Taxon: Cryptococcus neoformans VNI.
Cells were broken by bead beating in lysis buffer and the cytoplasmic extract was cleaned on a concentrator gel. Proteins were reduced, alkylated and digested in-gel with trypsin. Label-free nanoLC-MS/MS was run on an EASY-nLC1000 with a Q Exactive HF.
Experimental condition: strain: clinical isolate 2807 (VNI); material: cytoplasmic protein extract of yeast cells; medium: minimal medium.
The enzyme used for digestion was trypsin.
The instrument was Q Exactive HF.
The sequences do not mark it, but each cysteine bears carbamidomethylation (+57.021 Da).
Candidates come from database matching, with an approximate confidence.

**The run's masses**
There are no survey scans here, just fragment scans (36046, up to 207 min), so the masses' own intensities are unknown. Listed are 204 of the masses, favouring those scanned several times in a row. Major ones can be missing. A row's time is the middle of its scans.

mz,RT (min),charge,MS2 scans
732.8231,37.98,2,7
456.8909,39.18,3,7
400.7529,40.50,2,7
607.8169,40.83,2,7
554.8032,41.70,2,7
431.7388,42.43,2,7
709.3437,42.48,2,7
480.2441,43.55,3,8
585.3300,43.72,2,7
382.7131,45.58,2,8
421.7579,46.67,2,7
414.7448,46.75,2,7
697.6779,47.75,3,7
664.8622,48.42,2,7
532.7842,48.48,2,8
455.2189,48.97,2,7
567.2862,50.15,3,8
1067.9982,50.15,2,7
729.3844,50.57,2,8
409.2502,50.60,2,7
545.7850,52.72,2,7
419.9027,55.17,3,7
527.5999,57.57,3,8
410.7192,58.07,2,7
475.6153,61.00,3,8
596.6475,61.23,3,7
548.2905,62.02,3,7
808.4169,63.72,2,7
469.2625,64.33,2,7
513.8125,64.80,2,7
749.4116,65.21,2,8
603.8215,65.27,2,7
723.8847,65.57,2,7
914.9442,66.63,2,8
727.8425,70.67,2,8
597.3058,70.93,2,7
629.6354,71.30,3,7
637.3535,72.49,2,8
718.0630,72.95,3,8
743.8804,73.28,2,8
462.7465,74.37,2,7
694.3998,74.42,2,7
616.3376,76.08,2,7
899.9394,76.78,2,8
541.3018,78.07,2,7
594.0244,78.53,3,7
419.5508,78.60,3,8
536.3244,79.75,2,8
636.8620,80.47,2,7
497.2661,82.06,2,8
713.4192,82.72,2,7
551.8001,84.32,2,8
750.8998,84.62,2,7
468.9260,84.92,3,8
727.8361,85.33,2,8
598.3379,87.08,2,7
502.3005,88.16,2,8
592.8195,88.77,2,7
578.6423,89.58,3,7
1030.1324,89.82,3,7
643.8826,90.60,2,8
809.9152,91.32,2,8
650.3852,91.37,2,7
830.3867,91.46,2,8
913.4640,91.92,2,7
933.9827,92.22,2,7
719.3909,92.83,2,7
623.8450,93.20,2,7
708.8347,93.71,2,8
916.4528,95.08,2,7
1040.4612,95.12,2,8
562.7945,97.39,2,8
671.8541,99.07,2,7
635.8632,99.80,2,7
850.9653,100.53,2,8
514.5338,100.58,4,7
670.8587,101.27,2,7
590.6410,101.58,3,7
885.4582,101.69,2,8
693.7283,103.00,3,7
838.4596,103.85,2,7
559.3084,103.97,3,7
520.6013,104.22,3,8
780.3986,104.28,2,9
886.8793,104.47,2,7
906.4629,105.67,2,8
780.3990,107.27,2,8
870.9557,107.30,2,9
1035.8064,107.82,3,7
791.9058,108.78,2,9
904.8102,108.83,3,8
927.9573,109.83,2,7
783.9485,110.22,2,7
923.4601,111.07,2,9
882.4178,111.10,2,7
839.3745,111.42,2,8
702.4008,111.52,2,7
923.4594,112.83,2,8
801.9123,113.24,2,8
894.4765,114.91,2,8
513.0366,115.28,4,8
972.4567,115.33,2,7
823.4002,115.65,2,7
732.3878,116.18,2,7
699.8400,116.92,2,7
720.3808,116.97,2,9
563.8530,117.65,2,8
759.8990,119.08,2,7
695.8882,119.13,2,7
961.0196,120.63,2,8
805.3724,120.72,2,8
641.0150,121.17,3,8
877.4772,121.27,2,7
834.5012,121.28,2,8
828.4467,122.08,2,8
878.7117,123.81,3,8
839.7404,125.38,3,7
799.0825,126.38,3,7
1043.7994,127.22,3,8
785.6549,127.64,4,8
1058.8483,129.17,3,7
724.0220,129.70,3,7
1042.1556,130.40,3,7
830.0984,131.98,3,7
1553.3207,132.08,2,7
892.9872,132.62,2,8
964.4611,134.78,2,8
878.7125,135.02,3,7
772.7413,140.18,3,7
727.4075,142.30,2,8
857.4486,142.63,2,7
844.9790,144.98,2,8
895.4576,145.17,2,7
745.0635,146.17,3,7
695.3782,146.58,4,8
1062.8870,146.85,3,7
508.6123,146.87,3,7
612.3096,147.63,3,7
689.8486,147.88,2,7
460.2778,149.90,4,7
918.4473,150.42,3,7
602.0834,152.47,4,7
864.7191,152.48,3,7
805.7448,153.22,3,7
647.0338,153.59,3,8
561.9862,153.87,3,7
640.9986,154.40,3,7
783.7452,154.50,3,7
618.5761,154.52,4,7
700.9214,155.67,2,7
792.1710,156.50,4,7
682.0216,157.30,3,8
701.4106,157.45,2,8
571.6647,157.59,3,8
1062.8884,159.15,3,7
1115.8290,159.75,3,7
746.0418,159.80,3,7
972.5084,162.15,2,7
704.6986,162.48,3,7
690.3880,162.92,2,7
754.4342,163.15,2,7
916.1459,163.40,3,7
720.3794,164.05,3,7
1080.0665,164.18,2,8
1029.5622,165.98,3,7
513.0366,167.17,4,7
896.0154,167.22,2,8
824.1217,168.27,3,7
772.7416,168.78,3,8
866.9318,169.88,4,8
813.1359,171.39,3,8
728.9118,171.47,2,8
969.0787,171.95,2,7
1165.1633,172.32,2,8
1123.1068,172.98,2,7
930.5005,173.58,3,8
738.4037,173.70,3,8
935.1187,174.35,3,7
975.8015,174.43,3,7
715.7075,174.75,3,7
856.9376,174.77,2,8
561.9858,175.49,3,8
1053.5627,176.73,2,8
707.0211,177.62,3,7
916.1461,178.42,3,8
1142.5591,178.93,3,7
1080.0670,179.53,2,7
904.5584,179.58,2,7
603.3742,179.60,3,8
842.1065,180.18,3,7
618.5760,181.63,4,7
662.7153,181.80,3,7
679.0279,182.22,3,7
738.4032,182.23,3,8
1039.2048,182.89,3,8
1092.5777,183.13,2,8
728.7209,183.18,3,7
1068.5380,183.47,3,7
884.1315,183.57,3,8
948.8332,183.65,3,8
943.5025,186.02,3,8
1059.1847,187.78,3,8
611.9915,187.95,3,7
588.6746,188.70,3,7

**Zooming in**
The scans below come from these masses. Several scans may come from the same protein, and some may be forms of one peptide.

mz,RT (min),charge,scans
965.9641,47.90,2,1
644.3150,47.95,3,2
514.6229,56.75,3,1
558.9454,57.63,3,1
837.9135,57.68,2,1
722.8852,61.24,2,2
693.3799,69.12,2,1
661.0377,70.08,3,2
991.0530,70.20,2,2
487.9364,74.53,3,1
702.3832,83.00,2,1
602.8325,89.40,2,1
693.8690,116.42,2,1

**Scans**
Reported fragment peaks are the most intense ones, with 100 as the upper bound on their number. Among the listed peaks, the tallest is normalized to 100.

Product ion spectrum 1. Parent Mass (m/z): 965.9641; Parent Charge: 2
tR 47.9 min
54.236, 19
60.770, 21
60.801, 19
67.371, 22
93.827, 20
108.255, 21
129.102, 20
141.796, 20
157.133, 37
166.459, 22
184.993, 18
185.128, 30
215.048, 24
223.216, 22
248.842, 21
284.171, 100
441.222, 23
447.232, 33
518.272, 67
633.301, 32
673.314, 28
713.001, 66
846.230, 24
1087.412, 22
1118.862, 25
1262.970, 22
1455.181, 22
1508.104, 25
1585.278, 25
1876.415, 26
Shortlist:
  AIGSGSEAAQQGLQDAYHK (90%)
From: Proteasome subunit alpha type (CNAG_05475, J9VWU5)
Peak identities: y_1-H2O (129.102); a_2 (157.133); b_2 (185.128); y_2 (284.171); y_3 (447.232); y_4 (518.272); y_5 (633.301); b_8 (673.314)

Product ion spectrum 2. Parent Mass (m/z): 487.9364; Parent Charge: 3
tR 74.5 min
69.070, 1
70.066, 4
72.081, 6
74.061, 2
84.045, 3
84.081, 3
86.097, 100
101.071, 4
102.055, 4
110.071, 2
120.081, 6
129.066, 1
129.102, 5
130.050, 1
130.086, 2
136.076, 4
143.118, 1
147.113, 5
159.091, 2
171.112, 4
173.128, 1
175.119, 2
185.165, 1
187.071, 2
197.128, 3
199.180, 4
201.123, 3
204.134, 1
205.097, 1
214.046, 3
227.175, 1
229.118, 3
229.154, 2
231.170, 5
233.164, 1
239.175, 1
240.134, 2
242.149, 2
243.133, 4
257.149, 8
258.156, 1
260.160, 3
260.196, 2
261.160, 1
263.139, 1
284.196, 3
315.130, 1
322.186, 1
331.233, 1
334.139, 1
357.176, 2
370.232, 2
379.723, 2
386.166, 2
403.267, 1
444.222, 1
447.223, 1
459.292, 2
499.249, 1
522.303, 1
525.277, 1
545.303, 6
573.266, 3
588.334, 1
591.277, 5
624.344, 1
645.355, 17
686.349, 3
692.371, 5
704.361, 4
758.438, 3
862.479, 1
Shortlist:
  EKGFEILGEQALK (99%)
From: Proteasome subunit alpha type (CNAG_05475, J9VWU5)
Peak identities: y_1^2 (74.061); imm E-H2O (84.045); imm K-NH3 (84.081); imm L/I (86.097); imm Q (101.071); a_1 (102.055); imm F (120.081); y_1-H2O (129.102); y_1-NH3 (130.086); int. LG-CO (143.118); y_1 (147.113); int. LG (171.112); int. GE (187.071); int. IL-CO (199.180); int. GF (205.097); int. IL (227.175); b_2-H2O (240.134); int. EI (243.133); y_2 (260.196); int. ILG (284.196); int. GEQ (315.130); y_3 (331.233); int. GFE (334.139); y_7^2 (379.723); int. GEQA (386.166); b_4-H2O (444.222); int. GFEI (447.223); y_4 (459.292); b_5-H2O (573.266); y_5 (588.334); b_5 (591.277); y_6 (645.355); b_6-H2O (686.349); b_6 (704.361); y_7 (758.438)

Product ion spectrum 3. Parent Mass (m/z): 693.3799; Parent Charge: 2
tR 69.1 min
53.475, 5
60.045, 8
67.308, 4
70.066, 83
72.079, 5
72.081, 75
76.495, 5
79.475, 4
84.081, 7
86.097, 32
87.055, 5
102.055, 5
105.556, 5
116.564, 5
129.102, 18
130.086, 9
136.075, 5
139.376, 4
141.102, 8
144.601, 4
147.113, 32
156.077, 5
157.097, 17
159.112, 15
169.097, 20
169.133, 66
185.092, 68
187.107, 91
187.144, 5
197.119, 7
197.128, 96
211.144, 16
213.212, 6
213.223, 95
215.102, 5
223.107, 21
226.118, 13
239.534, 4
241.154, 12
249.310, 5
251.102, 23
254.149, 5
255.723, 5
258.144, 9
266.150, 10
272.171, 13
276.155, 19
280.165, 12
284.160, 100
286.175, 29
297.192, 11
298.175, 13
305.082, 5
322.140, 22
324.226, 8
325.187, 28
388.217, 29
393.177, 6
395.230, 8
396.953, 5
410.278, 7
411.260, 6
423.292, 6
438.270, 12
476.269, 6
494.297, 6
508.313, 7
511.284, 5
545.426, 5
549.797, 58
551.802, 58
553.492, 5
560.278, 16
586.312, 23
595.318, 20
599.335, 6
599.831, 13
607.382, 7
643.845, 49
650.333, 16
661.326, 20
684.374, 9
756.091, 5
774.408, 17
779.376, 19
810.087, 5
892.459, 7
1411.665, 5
Shortlist:
  VPSPLLESSSIEK (99%)
From: Proteasome subunit alpha type (CNAG_05475, J9VWU5)
Peak identities: imm S (60.045); imm P (70.066); imm V (72.081); imm K-NH3 (84.081); imm L/I (86.097); imm E (102.055); y_1-H2O (129.102); y_1-NH3 (130.086); y_1 (147.113); int. PS-CO (157.097); a_2 (169.133); int. PS (185.092); b_2 (197.128); int. PL (211.144); y_2-H2O (258.144); b_3-H2O (266.150); y_2 (276.155); int. SPL-H2O (280.165); b_3 (284.160); int. SPL (298.175); int. PLL (324.226); int. PSPL (395.230); int. SPLL (411.260); y_4 (476.269); b_5 (494.297); int. PSPLL (508.313); y_10^2 (551.802); y_11-H2O^2 (586.312); y_11^2 (595.318); b_6 (607.382); y_12^2 (643.845); y_6 (650.333); precursor-H2O^2 (684.374); y_7 (779.376); y_8 (892.459)

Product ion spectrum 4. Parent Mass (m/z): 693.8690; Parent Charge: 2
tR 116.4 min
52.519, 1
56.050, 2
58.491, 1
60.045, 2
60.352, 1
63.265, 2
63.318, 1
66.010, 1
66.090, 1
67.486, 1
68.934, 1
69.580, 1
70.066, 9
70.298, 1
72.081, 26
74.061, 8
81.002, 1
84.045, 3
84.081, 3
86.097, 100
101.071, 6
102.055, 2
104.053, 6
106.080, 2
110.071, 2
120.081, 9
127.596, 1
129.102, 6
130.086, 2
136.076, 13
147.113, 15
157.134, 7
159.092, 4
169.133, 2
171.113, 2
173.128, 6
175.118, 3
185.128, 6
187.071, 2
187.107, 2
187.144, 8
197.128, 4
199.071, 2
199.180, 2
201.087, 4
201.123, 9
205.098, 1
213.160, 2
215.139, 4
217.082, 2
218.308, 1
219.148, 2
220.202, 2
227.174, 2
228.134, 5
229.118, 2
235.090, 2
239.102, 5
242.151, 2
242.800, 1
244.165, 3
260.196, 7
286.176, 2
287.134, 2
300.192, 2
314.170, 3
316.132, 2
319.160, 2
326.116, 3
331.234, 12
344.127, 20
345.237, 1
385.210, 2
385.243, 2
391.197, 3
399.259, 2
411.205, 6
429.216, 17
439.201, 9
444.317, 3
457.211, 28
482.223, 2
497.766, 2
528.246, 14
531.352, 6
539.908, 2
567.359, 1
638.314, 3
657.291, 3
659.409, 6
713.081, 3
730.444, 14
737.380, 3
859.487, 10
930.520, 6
Shortlist:
  [-17.0265]-QMTLAEAQSLALK (99%)
From: Proteasome subunit alpha type (CNAG_05475, J9VWU5)
Peak identities: imm S (60.045); imm T (74.061); a_1 (84.045); imm K-NH3 (84.081); imm L/I (86.097); imm Q (101.071); imm E (102.055); imm M (104.053); y_1-H2O (129.102); y_1-NH3 (130.086); y_1 (147.113); int. LA-CO (157.134); int. SL-CO (173.128); int. LA (185.128); int. TL-CO (187.144); int. TL-H2O (197.128); int. AE (201.087); int. SL (201.123); int. TL (215.139); y_2 (260.196); int. TLA (286.176); int. AQS (287.134); int. LAE (314.170); a_3 (316.132); b_3-H2O (326.116); y_3 (331.234); b_3 (344.127); int. LAEA (385.210); int. SLAL (385.243); a_4 (429.216); b_4-H2O (439.201); y_4 (444.317); b_4 (457.211); b_5 (528.246); y_5 (531.352); b_6 (657.291); y_6 (659.409); y_7 (730.444); y_8 (859.487); y_9 (930.520)

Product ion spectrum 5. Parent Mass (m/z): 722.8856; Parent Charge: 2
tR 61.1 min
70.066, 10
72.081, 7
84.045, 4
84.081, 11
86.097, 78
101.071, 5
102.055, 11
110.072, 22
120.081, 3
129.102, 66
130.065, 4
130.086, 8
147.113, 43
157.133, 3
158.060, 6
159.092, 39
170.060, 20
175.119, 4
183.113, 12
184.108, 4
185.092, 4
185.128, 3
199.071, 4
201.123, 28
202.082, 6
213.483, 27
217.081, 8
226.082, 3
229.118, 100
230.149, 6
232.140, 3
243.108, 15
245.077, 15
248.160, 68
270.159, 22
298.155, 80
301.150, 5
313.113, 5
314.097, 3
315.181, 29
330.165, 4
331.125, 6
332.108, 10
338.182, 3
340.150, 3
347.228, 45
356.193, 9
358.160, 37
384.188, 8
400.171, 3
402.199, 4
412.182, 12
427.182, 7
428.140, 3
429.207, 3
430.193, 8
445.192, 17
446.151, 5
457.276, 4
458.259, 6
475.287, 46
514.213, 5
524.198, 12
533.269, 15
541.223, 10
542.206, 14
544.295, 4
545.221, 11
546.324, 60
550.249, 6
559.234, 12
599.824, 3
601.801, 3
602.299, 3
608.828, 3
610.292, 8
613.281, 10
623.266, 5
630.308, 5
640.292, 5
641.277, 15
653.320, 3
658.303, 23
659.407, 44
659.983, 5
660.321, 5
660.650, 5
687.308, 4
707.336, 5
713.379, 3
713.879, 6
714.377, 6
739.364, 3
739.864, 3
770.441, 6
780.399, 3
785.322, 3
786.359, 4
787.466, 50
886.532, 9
Shortlist:
  LDESNVQLAQVTK (99%)
From: Proteasome subunit alpha type (CNAG_05475, J9VWU5)
Peak identities: imm V (72.081); imm E-H2O (84.045); imm K-NH3 (84.081); imm L/I (86.097); imm Q (101.071); imm E (102.055); y_1-H2O (129.102); y_1-NH3 (130.086); y_1 (147.113); int. LA-CO (157.133); int. LA (185.128); int. ES-H2O (199.071); a_2 (201.123); int. SN (202.082); int. ES (217.081); b_2 (229.118); y_2-H2O (230.149); int. DE (245.077); y_2 (248.160); int. SNV (301.150); int. ESN-H2O (313.113); int. DES-H2O (314.097); a_3 (330.165); int. ESN (331.125); int. DES (332.108); b_3-H2O (340.150); y_3 (347.228); b_3 (358.160); b_4-H2O (427.182); int. SNVQ (429.207); int. ESNV (430.193); b_4 (445.192); int. DESN (446.151); y_4-H2O (457.276); y_4-NH3 (458.259); y_4 (475.287); b_5-H2O (541.223); b_5-NH3 (542.206); y_5 (546.324); b_5 (559.234); y_11-H2O^2 (599.824); y_11^2 (608.828); a_6 (630.308); b_6-H2O (640.292); b_6-NH3 (641.277); b_6 (658.303); y_6 (659.407); precursor-H2O^2 (713.879); precursor-NH3^2 (714.377); y_7-NH3 (770.441); b_7 (786.359); y_7 (787.466); y_8 (886.532)

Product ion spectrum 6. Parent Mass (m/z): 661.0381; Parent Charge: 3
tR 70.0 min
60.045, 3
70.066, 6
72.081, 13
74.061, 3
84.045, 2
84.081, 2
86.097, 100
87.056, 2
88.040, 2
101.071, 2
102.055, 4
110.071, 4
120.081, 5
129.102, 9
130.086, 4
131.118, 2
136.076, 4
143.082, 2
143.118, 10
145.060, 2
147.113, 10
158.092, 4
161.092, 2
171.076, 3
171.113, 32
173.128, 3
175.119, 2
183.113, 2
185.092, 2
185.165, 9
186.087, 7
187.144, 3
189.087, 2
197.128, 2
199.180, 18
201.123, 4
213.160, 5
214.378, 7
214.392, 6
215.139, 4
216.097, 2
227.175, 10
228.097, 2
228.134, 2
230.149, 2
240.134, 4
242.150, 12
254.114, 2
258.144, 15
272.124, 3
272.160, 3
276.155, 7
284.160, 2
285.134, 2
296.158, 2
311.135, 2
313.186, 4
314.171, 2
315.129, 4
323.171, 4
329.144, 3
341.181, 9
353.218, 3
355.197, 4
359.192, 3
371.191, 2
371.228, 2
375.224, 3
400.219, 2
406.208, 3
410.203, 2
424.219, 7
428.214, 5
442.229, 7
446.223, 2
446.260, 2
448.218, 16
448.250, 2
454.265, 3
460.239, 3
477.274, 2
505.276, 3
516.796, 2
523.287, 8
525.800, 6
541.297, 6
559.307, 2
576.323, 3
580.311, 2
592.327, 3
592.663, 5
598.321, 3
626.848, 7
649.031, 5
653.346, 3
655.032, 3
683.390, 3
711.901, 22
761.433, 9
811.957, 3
Shortlist:
  LGSTTVGITTPHGTVLAVEK (99%)
From: Proteasome subunit alpha type (CNAG_05475, J9VWU5)
Peak identities: imm S (60.045); imm P (70.066); imm V (72.081); y_1^2 (74.061); imm E-H2O (84.045); imm K-NH3 (84.081); imm L/I (86.097); imm E (102.055); imm H (110.071); y_1-H2O (129.102); y_1-NH3 (130.086); a_2 (143.118); int. GS (145.060); y_1 (147.113); int. ST-CO (161.092); int. ST-H2O (171.076); b_2 (171.113); int. TV-CO (173.128); int. TV-H2O (183.113); int. VL-CO (185.165); int. IT-CO (187.144); int. ST (189.087); int. IT-H2O (197.128); int. TV (201.123); int. VL (213.160); int. IT (215.139); a_3 (230.149); b_3-H2O (240.134); b_3 (258.144); int. GIT (272.160); y_2 (276.155); b_4-H2O (341.181); b_4 (359.192); y_7-H2O^2 (371.228); y_3 (375.224); b_5-H2O (442.229); y_4 (446.260); b_5 (460.239); y_9^2 (477.274); y_10-H2O^2 (516.796); y_10^2 (525.800); b_6-H2O (541.297); b_6 (559.307); y_11^2 (576.323); b_7-H2O (598.321); y_12^2 (626.848); b_14-H2O^2 (653.346); precursor-H2O^3 (655.032); y_13^2 (683.390); y_14^2 (711.901); y_15^2 (761.433); y_16^2 (811.957)

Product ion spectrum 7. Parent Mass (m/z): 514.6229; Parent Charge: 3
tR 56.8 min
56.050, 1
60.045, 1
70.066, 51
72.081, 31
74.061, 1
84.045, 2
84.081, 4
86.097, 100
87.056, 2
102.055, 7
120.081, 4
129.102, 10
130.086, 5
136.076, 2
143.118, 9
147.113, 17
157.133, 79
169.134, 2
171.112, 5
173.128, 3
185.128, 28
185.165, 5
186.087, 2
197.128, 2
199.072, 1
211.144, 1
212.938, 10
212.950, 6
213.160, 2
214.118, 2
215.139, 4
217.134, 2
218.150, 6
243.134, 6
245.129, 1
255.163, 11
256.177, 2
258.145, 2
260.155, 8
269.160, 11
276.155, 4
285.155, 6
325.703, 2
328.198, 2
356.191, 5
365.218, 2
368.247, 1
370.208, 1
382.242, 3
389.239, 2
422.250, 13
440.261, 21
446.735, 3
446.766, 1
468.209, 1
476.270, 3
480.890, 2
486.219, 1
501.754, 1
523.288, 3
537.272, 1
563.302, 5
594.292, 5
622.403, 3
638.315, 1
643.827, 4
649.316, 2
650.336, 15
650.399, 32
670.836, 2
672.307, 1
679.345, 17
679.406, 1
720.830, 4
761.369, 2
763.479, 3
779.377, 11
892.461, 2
Relative to scan 3, the neutral mass is about 156.10 Da heavier. The peaks in common include scan 3's y_1, y_2, y_4, y_6, y_7 and y_8. Moved by the same mass: scan 3's b_3 to 440.261 (b_4 here), b_5 to 650.399 (b_6 here), b_6 to 763.479 (b_7 here).
Shortlist:
  RVPSPLLESSSIEK (99%)
From: Proteasome subunit alpha type (CNAG_05475, J9VWU5)
Peak identities: imm S (60.045); imm P (70.066); imm V (72.081); y_1^2 (74.061); imm E-H2O (84.045); imm K-NH3 (84.081); imm L/I (86.097); imm E (102.055); b_2-NH3^2 (120.081); y_1-H2O (129.102); y_1-NH3 (130.086); y_1 (147.113); int. VP-CO (169.134); int. VP (197.128); int. PL (211.144); int. LE-CO (215.139); int. LE (243.134); b_2 (256.177); y_2-H2O (258.145); b_5-H2O^2 (260.155); b_5^2 (269.160); y_2 (276.155); b_6^2 (325.703); b_7^2 (382.242); y_3 (389.239); b_4-H2O (422.250); b_4 (440.261); y_8^2 (446.735); b_8^2 (446.766); y_4 (476.270); y_5 (563.302); a_6 (622.403); y_6 (650.336); b_6 (650.399); y_7-H2O (761.369); b_7 (763.479); y_7 (779.377); y_8 (892.461)

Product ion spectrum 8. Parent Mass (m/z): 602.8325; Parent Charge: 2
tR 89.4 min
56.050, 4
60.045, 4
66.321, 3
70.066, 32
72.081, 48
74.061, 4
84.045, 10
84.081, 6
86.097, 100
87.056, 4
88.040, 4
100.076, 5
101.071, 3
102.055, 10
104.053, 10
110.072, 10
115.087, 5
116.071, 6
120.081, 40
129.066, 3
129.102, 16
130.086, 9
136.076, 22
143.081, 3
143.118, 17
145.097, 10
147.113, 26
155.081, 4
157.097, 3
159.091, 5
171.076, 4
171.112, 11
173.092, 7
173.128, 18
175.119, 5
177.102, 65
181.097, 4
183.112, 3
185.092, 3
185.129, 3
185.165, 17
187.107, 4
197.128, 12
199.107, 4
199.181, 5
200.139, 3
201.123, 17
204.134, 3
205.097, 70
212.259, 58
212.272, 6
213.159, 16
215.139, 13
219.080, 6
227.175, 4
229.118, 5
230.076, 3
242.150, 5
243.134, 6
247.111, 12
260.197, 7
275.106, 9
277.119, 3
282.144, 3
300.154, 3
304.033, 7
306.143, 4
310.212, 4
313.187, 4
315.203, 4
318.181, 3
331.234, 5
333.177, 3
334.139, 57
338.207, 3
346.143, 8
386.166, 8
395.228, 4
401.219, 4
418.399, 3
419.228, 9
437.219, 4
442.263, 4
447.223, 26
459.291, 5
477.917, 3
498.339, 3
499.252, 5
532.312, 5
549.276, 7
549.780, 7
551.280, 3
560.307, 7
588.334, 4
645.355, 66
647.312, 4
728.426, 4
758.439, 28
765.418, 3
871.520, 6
Compared with scan 2, this peptide measures about 257.14 Da lighter. Shared peaks include that scan's y_1, y_2, y_3, y_4, y_5, y_6 and y_7. Shifted by that mass: scan 2's b_5 to 334.139 (b_3 here), b_6 to 447.223 (b_4 here).
Shortlist:
  GFEILGEQALK (99%)
From: Proteasome subunit alpha type (CNAG_05475, J9VWU5)
Peak identities: imm E-H2O (84.045); imm K-NH3 (84.081); imm L/I (86.097); imm Q (101.071); imm E (102.055); imm F (120.081); y_1-H2O (129.102); y_1-NH3 (130.086); int. LG-CO (143.118); y_1 (147.113); int. LG (171.112); a_2 (177.102); int. AL (185.129); int. IL-CO (199.181); b_2 (205.097); int. EI-CO (215.139); int. IL (227.175); int. EI (243.134); y_2 (260.197); int. FE (277.119); int. LGE-H2O (282.144); int. LGE (300.154); a_3 (306.143); int. QAL (313.187); y_3 (331.234); b_3 (334.139); int. GEQA (386.166); a_4 (419.228); y_4-NH3 (442.263); b_4 (447.223); y_4 (459.291); a_5 (532.312); b_5 (560.307); y_5 (588.334); y_6 (645.355); y_7 (758.439); y_8 (871.520)

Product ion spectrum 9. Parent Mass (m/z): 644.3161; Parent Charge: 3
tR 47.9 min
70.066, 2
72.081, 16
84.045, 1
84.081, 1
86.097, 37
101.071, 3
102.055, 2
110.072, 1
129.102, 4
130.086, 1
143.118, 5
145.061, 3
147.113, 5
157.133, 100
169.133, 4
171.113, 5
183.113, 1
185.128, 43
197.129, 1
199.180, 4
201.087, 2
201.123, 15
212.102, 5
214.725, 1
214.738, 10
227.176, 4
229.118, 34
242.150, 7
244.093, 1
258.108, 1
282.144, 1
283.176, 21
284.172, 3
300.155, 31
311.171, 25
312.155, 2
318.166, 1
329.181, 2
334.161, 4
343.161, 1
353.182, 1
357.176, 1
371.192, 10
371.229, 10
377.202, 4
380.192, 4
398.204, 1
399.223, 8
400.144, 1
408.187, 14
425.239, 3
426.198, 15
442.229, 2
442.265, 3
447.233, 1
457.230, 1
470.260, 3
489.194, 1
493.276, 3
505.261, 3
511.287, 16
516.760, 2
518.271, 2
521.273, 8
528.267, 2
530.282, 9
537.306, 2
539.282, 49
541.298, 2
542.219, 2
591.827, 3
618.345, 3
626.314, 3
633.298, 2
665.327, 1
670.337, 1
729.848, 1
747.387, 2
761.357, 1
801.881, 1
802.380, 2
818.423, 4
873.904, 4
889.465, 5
Same neutral mass as scan 1, in a different charge state and at about the same time. The peaks in common include scan 1's b_2, y_2, y_3, y_4 and y_5.
Shortlist:
  AIGSGSEAAQQGLQDAYHK (99%)
From: Proteasome subunit alpha type (CNAG_05475, J9VWU5)
Peak identities: imm E-H2O (84.045); imm K-NH3 (84.081); imm L/I (86.097); imm Q (101.071); imm E (102.055); imm H (110.072); y_1-H2O (129.102); y_1-NH3 (130.086); y_1 (147.113); a_2 (157.133); b_2 (185.128); b_3 (242.150); y_2 (284.172); b_4-H2O (311.171); b_4 (329.181); int. LQD (357.176); y_3 (447.233); y_8-H2O^2 (457.230); y_4 (518.271); y_5 (633.298); y_12^2 (665.327); y_13^2 (729.848); y_6 (761.357); y_15^2 (801.881); y_15^2 isotope (802.380); y_17^2 (873.904)
Apparently also in the isolation window: VEAVAAEIQTEK/2 at m/z 644.35, with b_2 (229.118); b_3 (300.155); y_3 (377.202); b_4 (399.223); b_5 (470.260); y_4 (505.261); b_6 (541.298); y_5 (618.345); b_7 (670.337); y_6 (747.387); y_7 (818.423); y_8 (889.465)

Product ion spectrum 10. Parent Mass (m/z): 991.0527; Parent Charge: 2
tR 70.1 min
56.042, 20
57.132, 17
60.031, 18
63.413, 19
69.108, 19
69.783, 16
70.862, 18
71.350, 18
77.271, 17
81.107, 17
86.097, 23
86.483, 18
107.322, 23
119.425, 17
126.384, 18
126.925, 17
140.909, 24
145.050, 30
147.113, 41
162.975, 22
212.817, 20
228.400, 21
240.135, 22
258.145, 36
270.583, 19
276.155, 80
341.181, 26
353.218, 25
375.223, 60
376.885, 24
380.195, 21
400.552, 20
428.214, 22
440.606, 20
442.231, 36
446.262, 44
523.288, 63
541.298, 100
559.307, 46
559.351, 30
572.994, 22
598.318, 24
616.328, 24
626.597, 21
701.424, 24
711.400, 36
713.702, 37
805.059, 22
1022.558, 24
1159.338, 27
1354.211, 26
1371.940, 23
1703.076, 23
The same neutral mass as scan 6, at another charge and at about the same time. The peaks in common include that scan's b_3, b_6, y_1, y_2, y_3 and y_4.
Shortlist:
  LGSTTVGITTPHGTVLAVEK (90%)
From: Proteasome subunit alpha type (CNAG_05475, J9VWU5)
Peak identities: imm L/I (86.097); y_1 (147.113); b_3-H2O (240.135); b_3 (258.145); y_2 (276.155); b_4-H2O (341.181); y_3 (375.223); b_5-H2O (442.231); y_4 (446.262); b_6-H2O (541.298); b_6 (559.307); y_5 (559.351); b_7-H2O (598.318); b_7 (616.328); b_8-H2O (711.400)

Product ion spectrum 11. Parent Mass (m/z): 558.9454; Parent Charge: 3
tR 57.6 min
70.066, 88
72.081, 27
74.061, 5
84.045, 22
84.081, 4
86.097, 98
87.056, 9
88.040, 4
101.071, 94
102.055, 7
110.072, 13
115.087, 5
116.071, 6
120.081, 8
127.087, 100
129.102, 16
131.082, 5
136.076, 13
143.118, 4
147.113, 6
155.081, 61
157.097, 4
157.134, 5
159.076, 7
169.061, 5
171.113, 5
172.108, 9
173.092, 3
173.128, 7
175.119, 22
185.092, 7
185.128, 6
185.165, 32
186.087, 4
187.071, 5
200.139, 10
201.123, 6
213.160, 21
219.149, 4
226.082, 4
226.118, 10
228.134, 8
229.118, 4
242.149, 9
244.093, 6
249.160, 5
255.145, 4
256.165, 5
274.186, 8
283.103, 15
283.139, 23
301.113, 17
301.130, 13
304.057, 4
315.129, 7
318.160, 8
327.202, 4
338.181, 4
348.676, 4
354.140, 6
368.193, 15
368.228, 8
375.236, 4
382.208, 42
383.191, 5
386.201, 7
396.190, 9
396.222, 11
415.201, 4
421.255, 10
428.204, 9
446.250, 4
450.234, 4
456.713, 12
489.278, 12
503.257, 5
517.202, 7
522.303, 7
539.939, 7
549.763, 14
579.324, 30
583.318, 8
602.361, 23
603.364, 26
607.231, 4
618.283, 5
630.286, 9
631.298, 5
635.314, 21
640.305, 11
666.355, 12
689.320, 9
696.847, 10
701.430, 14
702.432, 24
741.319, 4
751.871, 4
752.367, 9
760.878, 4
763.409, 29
Shortlist:
  GPQLYHTDPSGTFVR (99%)
From: Proteasome subunit alpha type (CNAG_05475, J9VWU5)
Peak identities: imm P (70.066); imm V (72.081); imm T (74.061); imm Q-NH3 (84.045); imm L/I (86.097); imm D (88.040); imm Q (101.071); imm H (110.072); imm F (120.081); a_2 (127.087); int. GT-CO (131.082); imm Y (136.076); b_2 (155.081); int. PS-CO (157.097); int. GT (159.076); y_1 (175.119); int. PS (185.092); int. PQ (226.118); int. QL (242.149); a_3 (255.145); y_2 (274.186); b_3 (283.139); int. YH (301.130); b_6^2 (348.676); int. HTD (354.140); a_4 (368.228); y_7^2 (382.208); b_4 (396.222); y_3 (421.255); b_8^2 (456.713); int. YHTD (517.202); y_4 (522.303); y_14^3 (539.939); y_5 (579.324); y_11-H2O^2 (631.298); y_11^2 (640.305); y_6 (666.355); y_12^2 (696.847); y_13-H2O^2 (751.871); y_13-NH3^2 (752.367); y_13^2 (760.878); y_7 (763.409)
Apparently also in the isolation window: EGNIVLNTVR/2 at m/z 557.82, with b_2 (187.071); b_3 (301.113); y_3 (375.236); y_4 (489.278); y_5 (602.361); y_6 (701.430)

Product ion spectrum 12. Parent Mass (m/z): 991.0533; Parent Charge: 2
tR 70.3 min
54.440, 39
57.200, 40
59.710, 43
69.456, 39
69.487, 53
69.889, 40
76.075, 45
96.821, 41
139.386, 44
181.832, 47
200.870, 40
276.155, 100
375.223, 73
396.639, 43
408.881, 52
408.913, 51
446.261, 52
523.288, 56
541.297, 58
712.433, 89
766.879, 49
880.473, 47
Same neutral mass as scan 6, in a different charge state and at about the same time. The peaks in common include that scan's y_2, y_3 and y_4.
Shortlist:
  LGSTTVGITTPHGTVLAVEK (60%)
  something else (40%)
From: Proteasome subunit alpha type (CNAG_05475, J9VWU5), if the peptide is right
Peak identities: y_2 (276.155); y_3 (375.223); y_4 (446.261); b_6-H2O (541.297)

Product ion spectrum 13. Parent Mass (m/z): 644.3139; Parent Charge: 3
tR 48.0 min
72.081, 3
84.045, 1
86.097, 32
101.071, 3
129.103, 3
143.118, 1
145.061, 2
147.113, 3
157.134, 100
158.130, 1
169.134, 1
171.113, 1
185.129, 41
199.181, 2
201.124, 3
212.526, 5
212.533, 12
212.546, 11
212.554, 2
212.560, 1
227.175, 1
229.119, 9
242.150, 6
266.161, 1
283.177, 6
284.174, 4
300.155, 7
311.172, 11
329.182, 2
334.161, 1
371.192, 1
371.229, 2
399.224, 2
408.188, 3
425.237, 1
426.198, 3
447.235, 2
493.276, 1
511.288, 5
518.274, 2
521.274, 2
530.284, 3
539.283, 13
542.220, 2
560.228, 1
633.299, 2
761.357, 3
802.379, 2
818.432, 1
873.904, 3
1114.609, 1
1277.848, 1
The same neutral mass as scan 1, in a different charge state and at about the same time. Shared peaks include scan 1's b_2, y_2, y_3, y_4 and y_5.
Shortlist:
  AIGSGSEAAQQGLQDAYHK (99%)
From: Proteasome subunit alpha type (CNAG_05475, J9VWU5)
Peak identities: imm E-H2O (84.045); imm L/I (86.097); imm Q (101.071); y_1-H2O (129.103); int. IG-CO (143.118); int. GS (145.061); y_1 (147.113); a_2 (157.134); int. IG (171.113); b_2 (185.129); b_3 (242.150); y_2-H2O (266.161); y_2 (284.174); b_4-H2O (311.172); b_4 (329.182); y_3 (447.235); y_4 (518.274); y_5 (633.299); y_6 (761.357); y_17^2 (873.904)

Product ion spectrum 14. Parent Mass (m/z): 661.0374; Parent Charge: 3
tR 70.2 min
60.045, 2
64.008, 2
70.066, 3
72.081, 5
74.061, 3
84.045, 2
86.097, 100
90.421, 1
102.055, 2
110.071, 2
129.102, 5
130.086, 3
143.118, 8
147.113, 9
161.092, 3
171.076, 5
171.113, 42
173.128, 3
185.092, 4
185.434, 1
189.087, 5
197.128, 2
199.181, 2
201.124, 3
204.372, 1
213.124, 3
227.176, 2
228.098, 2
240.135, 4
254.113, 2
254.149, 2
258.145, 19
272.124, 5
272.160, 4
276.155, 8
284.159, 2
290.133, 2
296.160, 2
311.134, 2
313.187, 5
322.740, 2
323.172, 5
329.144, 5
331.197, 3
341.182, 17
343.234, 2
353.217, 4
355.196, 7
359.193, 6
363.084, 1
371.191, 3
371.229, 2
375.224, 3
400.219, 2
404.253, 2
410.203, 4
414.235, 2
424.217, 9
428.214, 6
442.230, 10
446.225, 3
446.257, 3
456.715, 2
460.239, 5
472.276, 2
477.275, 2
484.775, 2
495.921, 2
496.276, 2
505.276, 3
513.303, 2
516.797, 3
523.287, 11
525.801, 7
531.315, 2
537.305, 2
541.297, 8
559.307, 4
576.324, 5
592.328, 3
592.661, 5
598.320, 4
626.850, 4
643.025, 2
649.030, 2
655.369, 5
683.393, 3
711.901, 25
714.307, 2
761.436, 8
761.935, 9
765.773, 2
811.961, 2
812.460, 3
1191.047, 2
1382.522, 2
Same neutral mass as scan 10, at another charge and at about the same time. The peaks in common include that scan's b_3, b_6, y_1, y_2, y_3 and y_4.
Shortlist:
  LGSTTVGITTPHGTVLAVEK (99%)
From: Proteasome subunit alpha type (CNAG_05475, J9VWU5)
Peak identities: imm S (60.045); imm P (70.066); imm V (72.081); y_1^2 (74.061); imm E-H2O (84.045); imm L/I (86.097); imm E (102.055); imm H (110.071); y_1-H2O (129.102); y_1-NH3 (130.086); a_2 (143.118); y_1 (147.113); int. ST-CO (161.092); int. ST-H2O (171.076); b_2 (171.113); int. TV-CO (173.128); int. ST (189.087); int. TV (201.124); b_3-H2O (240.135); int. GIT-H2O (254.149); b_3 (258.145); int. STT-H2O (272.124); int. GIT (272.160); y_2 (276.155); int. STT (290.133); a_4 (331.197); b_4-H2O (341.182); b_4 (359.193); y_7-H2O^2 (371.229); y_3 (375.224); b_5-H2O (442.230); y_4 (446.257); b_5 (460.239); y_9^2 (477.275); y_10-H2O^2 (516.797); y_10^2 (525.801); a_6 (531.315); b_6-H2O (541.297); b_6 (559.307); y_11^2 (576.324); b_7-H2O (598.320); y_12^2 (626.850); y_13^2 (683.393); y_14^2 (711.901); y_15^2 (761.436); y_15^2 isotope (761.935); y_16^2 (811.961); y_16^2 isotope (812.460)

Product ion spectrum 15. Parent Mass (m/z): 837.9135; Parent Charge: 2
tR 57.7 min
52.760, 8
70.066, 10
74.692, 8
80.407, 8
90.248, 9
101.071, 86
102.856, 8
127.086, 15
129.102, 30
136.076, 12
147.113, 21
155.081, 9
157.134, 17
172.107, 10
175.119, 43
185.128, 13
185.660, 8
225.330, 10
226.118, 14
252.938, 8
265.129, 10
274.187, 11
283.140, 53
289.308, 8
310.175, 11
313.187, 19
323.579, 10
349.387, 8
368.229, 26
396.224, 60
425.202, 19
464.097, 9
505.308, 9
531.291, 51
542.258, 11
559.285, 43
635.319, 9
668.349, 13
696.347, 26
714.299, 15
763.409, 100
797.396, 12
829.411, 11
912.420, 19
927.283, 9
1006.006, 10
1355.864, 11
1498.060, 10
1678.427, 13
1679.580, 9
Same neutral mass as scan 11, at another charge and at about the same time. Shared peaks include scan 11's b_2, b_3, b_4, y_1, y_2 and y_7.
Shortlist:
  GPQLYHTDPSGTFVR (99%)
From: Proteasome subunit alpha type (CNAG_05475, J9VWU5)
Peak identities: imm P (70.066); imm Q (101.071); a_2 (127.086); imm Y (136.076); b_2 (155.081); y_1 (175.119); int. PQ (226.118); b_3-H2O (265.129); y_2 (274.187); b_3 (283.140); a_4 (368.229); b_4 (396.224); a_5 (531.291); b_5-NH3 (542.258); b_5 (559.285); a_6 (668.349); b_6 (696.347); y_7 (763.409); b_7 (797.396); b_8 (912.420)

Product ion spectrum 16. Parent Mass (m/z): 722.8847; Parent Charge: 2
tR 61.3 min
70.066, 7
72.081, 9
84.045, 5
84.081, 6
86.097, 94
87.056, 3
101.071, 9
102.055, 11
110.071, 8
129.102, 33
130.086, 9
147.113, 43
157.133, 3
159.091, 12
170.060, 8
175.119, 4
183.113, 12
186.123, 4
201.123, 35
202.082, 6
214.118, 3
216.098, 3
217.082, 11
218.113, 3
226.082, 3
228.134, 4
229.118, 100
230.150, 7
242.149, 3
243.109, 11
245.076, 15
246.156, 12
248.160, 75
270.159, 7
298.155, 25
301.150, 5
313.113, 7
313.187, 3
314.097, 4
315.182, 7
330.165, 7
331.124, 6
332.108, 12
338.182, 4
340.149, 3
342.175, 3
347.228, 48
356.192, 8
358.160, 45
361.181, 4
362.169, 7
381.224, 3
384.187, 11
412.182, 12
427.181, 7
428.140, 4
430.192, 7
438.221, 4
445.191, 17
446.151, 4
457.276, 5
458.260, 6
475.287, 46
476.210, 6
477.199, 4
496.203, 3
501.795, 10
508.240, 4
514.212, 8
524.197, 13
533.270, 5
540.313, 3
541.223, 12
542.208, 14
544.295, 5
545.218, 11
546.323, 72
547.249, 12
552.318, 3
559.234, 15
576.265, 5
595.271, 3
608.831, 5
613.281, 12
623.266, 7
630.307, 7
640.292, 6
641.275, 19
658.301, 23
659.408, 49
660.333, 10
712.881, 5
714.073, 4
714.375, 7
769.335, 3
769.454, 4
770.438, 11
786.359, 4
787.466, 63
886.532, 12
Same precursor as scan 5 and at about the same time. Shared peaks include that scan's y_2, y_3, y_4, y_5, y_6, y_7, y_8 and y_11^2.
Shortlist:
  LDESNVQLAQVTK (99%)
From: Proteasome subunit alpha type (CNAG_05475, J9VWU5)
Peak identities: imm V (72.081); imm E-H2O (84.045); imm K-NH3 (84.081); imm L/I (86.097); imm N (87.056); imm Q (101.071); imm E (102.055); y_1-H2O (129.102); y_1-NH3 (130.086); y_1 (147.113); int. NV-CO (186.123); a_2 (201.123); int. SN (202.082); int. NV (214.118); int. ES (217.082); int. VQ (228.134); b_2 (229.118); y_2-H2O (230.150); int. QL (242.149); int. DE (245.076); y_2 (248.160); int. SNV (301.150); int. ESN-H2O (313.113); int. QLA (313.187); int. DES-H2O (314.097); a_3 (330.165); int. ESN (331.124); int. DES (332.108); b_3-H2O (340.149); int. NVQ (342.175); y_3 (347.228); b_3 (358.160); b_4-H2O (427.181); int. ESNV (430.192); b_4 (445.191); int. DESN (446.151); y_4-H2O (457.276); y_4-NH3 (458.260); y_4 (475.287); b_5-H2O (541.223); b_5-NH3 (542.208); y_5 (546.323); b_5 (559.234); y_11^2 (608.831); a_6 (630.307); b_6-H2O (640.292); b_6-NH3 (641.275); b_6 (658.301); y_6 (659.408); precursor-NH3^2 (714.375); b_7-NH3 (769.335); y_7-H2O (769.454); y_7-NH3 (770.438); b_7 (786.359); y_7 (787.466); y_8 (886.532)

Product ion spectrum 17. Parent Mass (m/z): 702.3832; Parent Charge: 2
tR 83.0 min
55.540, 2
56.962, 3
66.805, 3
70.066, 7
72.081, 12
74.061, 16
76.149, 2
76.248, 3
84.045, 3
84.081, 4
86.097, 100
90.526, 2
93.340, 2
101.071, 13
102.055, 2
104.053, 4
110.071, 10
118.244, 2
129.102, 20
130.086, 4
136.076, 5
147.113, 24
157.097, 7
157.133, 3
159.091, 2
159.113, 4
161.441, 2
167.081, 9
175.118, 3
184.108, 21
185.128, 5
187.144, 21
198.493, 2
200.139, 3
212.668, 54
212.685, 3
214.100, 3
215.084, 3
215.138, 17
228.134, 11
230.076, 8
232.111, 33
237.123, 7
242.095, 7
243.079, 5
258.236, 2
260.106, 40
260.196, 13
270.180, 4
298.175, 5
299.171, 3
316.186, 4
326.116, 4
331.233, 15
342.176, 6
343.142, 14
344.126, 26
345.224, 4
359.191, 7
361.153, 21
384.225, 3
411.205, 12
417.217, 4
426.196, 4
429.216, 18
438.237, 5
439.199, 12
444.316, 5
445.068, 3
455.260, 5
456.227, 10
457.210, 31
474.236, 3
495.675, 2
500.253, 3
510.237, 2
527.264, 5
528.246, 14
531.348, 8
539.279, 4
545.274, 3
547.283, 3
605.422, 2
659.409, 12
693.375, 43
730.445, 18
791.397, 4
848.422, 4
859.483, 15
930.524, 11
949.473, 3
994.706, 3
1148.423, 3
Against scan 4, this peptide measures about 17.03 Da heavier. Shared peaks include that scan's y_2, y_3, y_4, y_5, y_6, y_7, y_8 and y_9. Shifted by that mass: that scan's b_3 to 361.153, b_4 to 474.236, b_5 to 545.274.
Shortlist:
  QMTLAEAQSLALK (99%)
From: Proteasome subunit alpha type (CNAG_05475, J9VWU5)
Peak identities: imm T (74.061); imm E-H2O (84.045); imm K-NH3 (84.081); imm L/I (86.097); a_1 (101.071); imm E (102.055); imm M (104.053); y_1-H2O (129.102); y_1-NH3 (130.086); y_1 (147.113); int. LA-CO (157.133); int. LA (185.128); int. TL-CO (187.144); int. TL (215.138); a_2 (232.111); b_2-H2O (242.095); b_2-NH3 (243.079); b_2 (260.106); y_2 (260.196); y_3 (331.233); b_3-H2O (343.142); b_3-NH3 (344.126); b_3 (361.153); int. MTLA (417.217); y_4 (444.316); b_4-H2O (456.227); b_4-NH3 (457.210); b_4 (474.236); b_5-H2O (527.264); b_5-NH3 (528.246); y_5 (531.348); b_5 (545.274); y_6 (659.409); precursor-H2O^2 (693.375); y_7 (730.445); y_8 (859.483); y_9 (930.524)
Apparently also in the isolation window: GVINATGPFSDGLR/2 at m/z 702.37, with b_2 (157.097); y_1 (175.118); b_3 (270.180); y_3 (345.224); b_4 (384.225); b_5 (455.260); y_5 (547.283); y_7 (791.397); y_8 (848.422); y_9 (949.473)

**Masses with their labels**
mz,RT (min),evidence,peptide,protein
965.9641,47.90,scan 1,AIGSGSEAAQQGLQDAYHK,Proteasome subunit alpha type (J9VWU5)
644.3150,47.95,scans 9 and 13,AIGSGSEAAQQGLQDAYHK,Proteasome subunit alpha type (J9VWU5)
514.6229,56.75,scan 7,RVPSPLLESSSIEK,Proteasome subunit alpha type (J9VWU5)
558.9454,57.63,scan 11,GPQLYHTDPSGTFVR,Proteasome subunit alpha type (J9VWU5)
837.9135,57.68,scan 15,GPQLYHTDPSGTFVR,Proteasome subunit alpha type (J9VWU5)
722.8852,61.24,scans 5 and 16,LDESNVQLAQVTK,Proteasome subunit alpha type (J9VWU5)
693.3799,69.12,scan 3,VPSPLLESSSIEK,Proteasome subunit alpha type (J9VWU5)
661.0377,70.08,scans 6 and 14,LGSTTVGITTPHGTVLAVEK,Proteasome subunit alpha type (J9VWU5)
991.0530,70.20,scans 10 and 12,LGSTTVGITTPHGTVLAVEK,Proteasome subunit alpha type (J9VWU5)
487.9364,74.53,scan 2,EKGFEILGEQALK,Proteasome subunit alpha type (J9VWU5)
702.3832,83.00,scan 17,QMTLAEAQSLALK,Proteasome subunit alpha type (J9VWU5)
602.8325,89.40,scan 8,GFEILGEQALK,Proteasome subunit alpha type (J9VWU5)
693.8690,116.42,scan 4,[-17.0265]-QMTLAEAQSLALK,Proteasome subunit alpha type (J9VWU5)

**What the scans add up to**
- Scans 1, 2, 3, 4, 5, 6, 7, 8, 9, 10, 11, 13, 14, 15, 16 and 17: 9 peptides of Proteasome subunit alpha type (CNAG_05475, J9VWU5). These scans cover residues 33-66, 151-165, 170-201 and 211-236 of its 243 residues. Scan 12 may belong here too.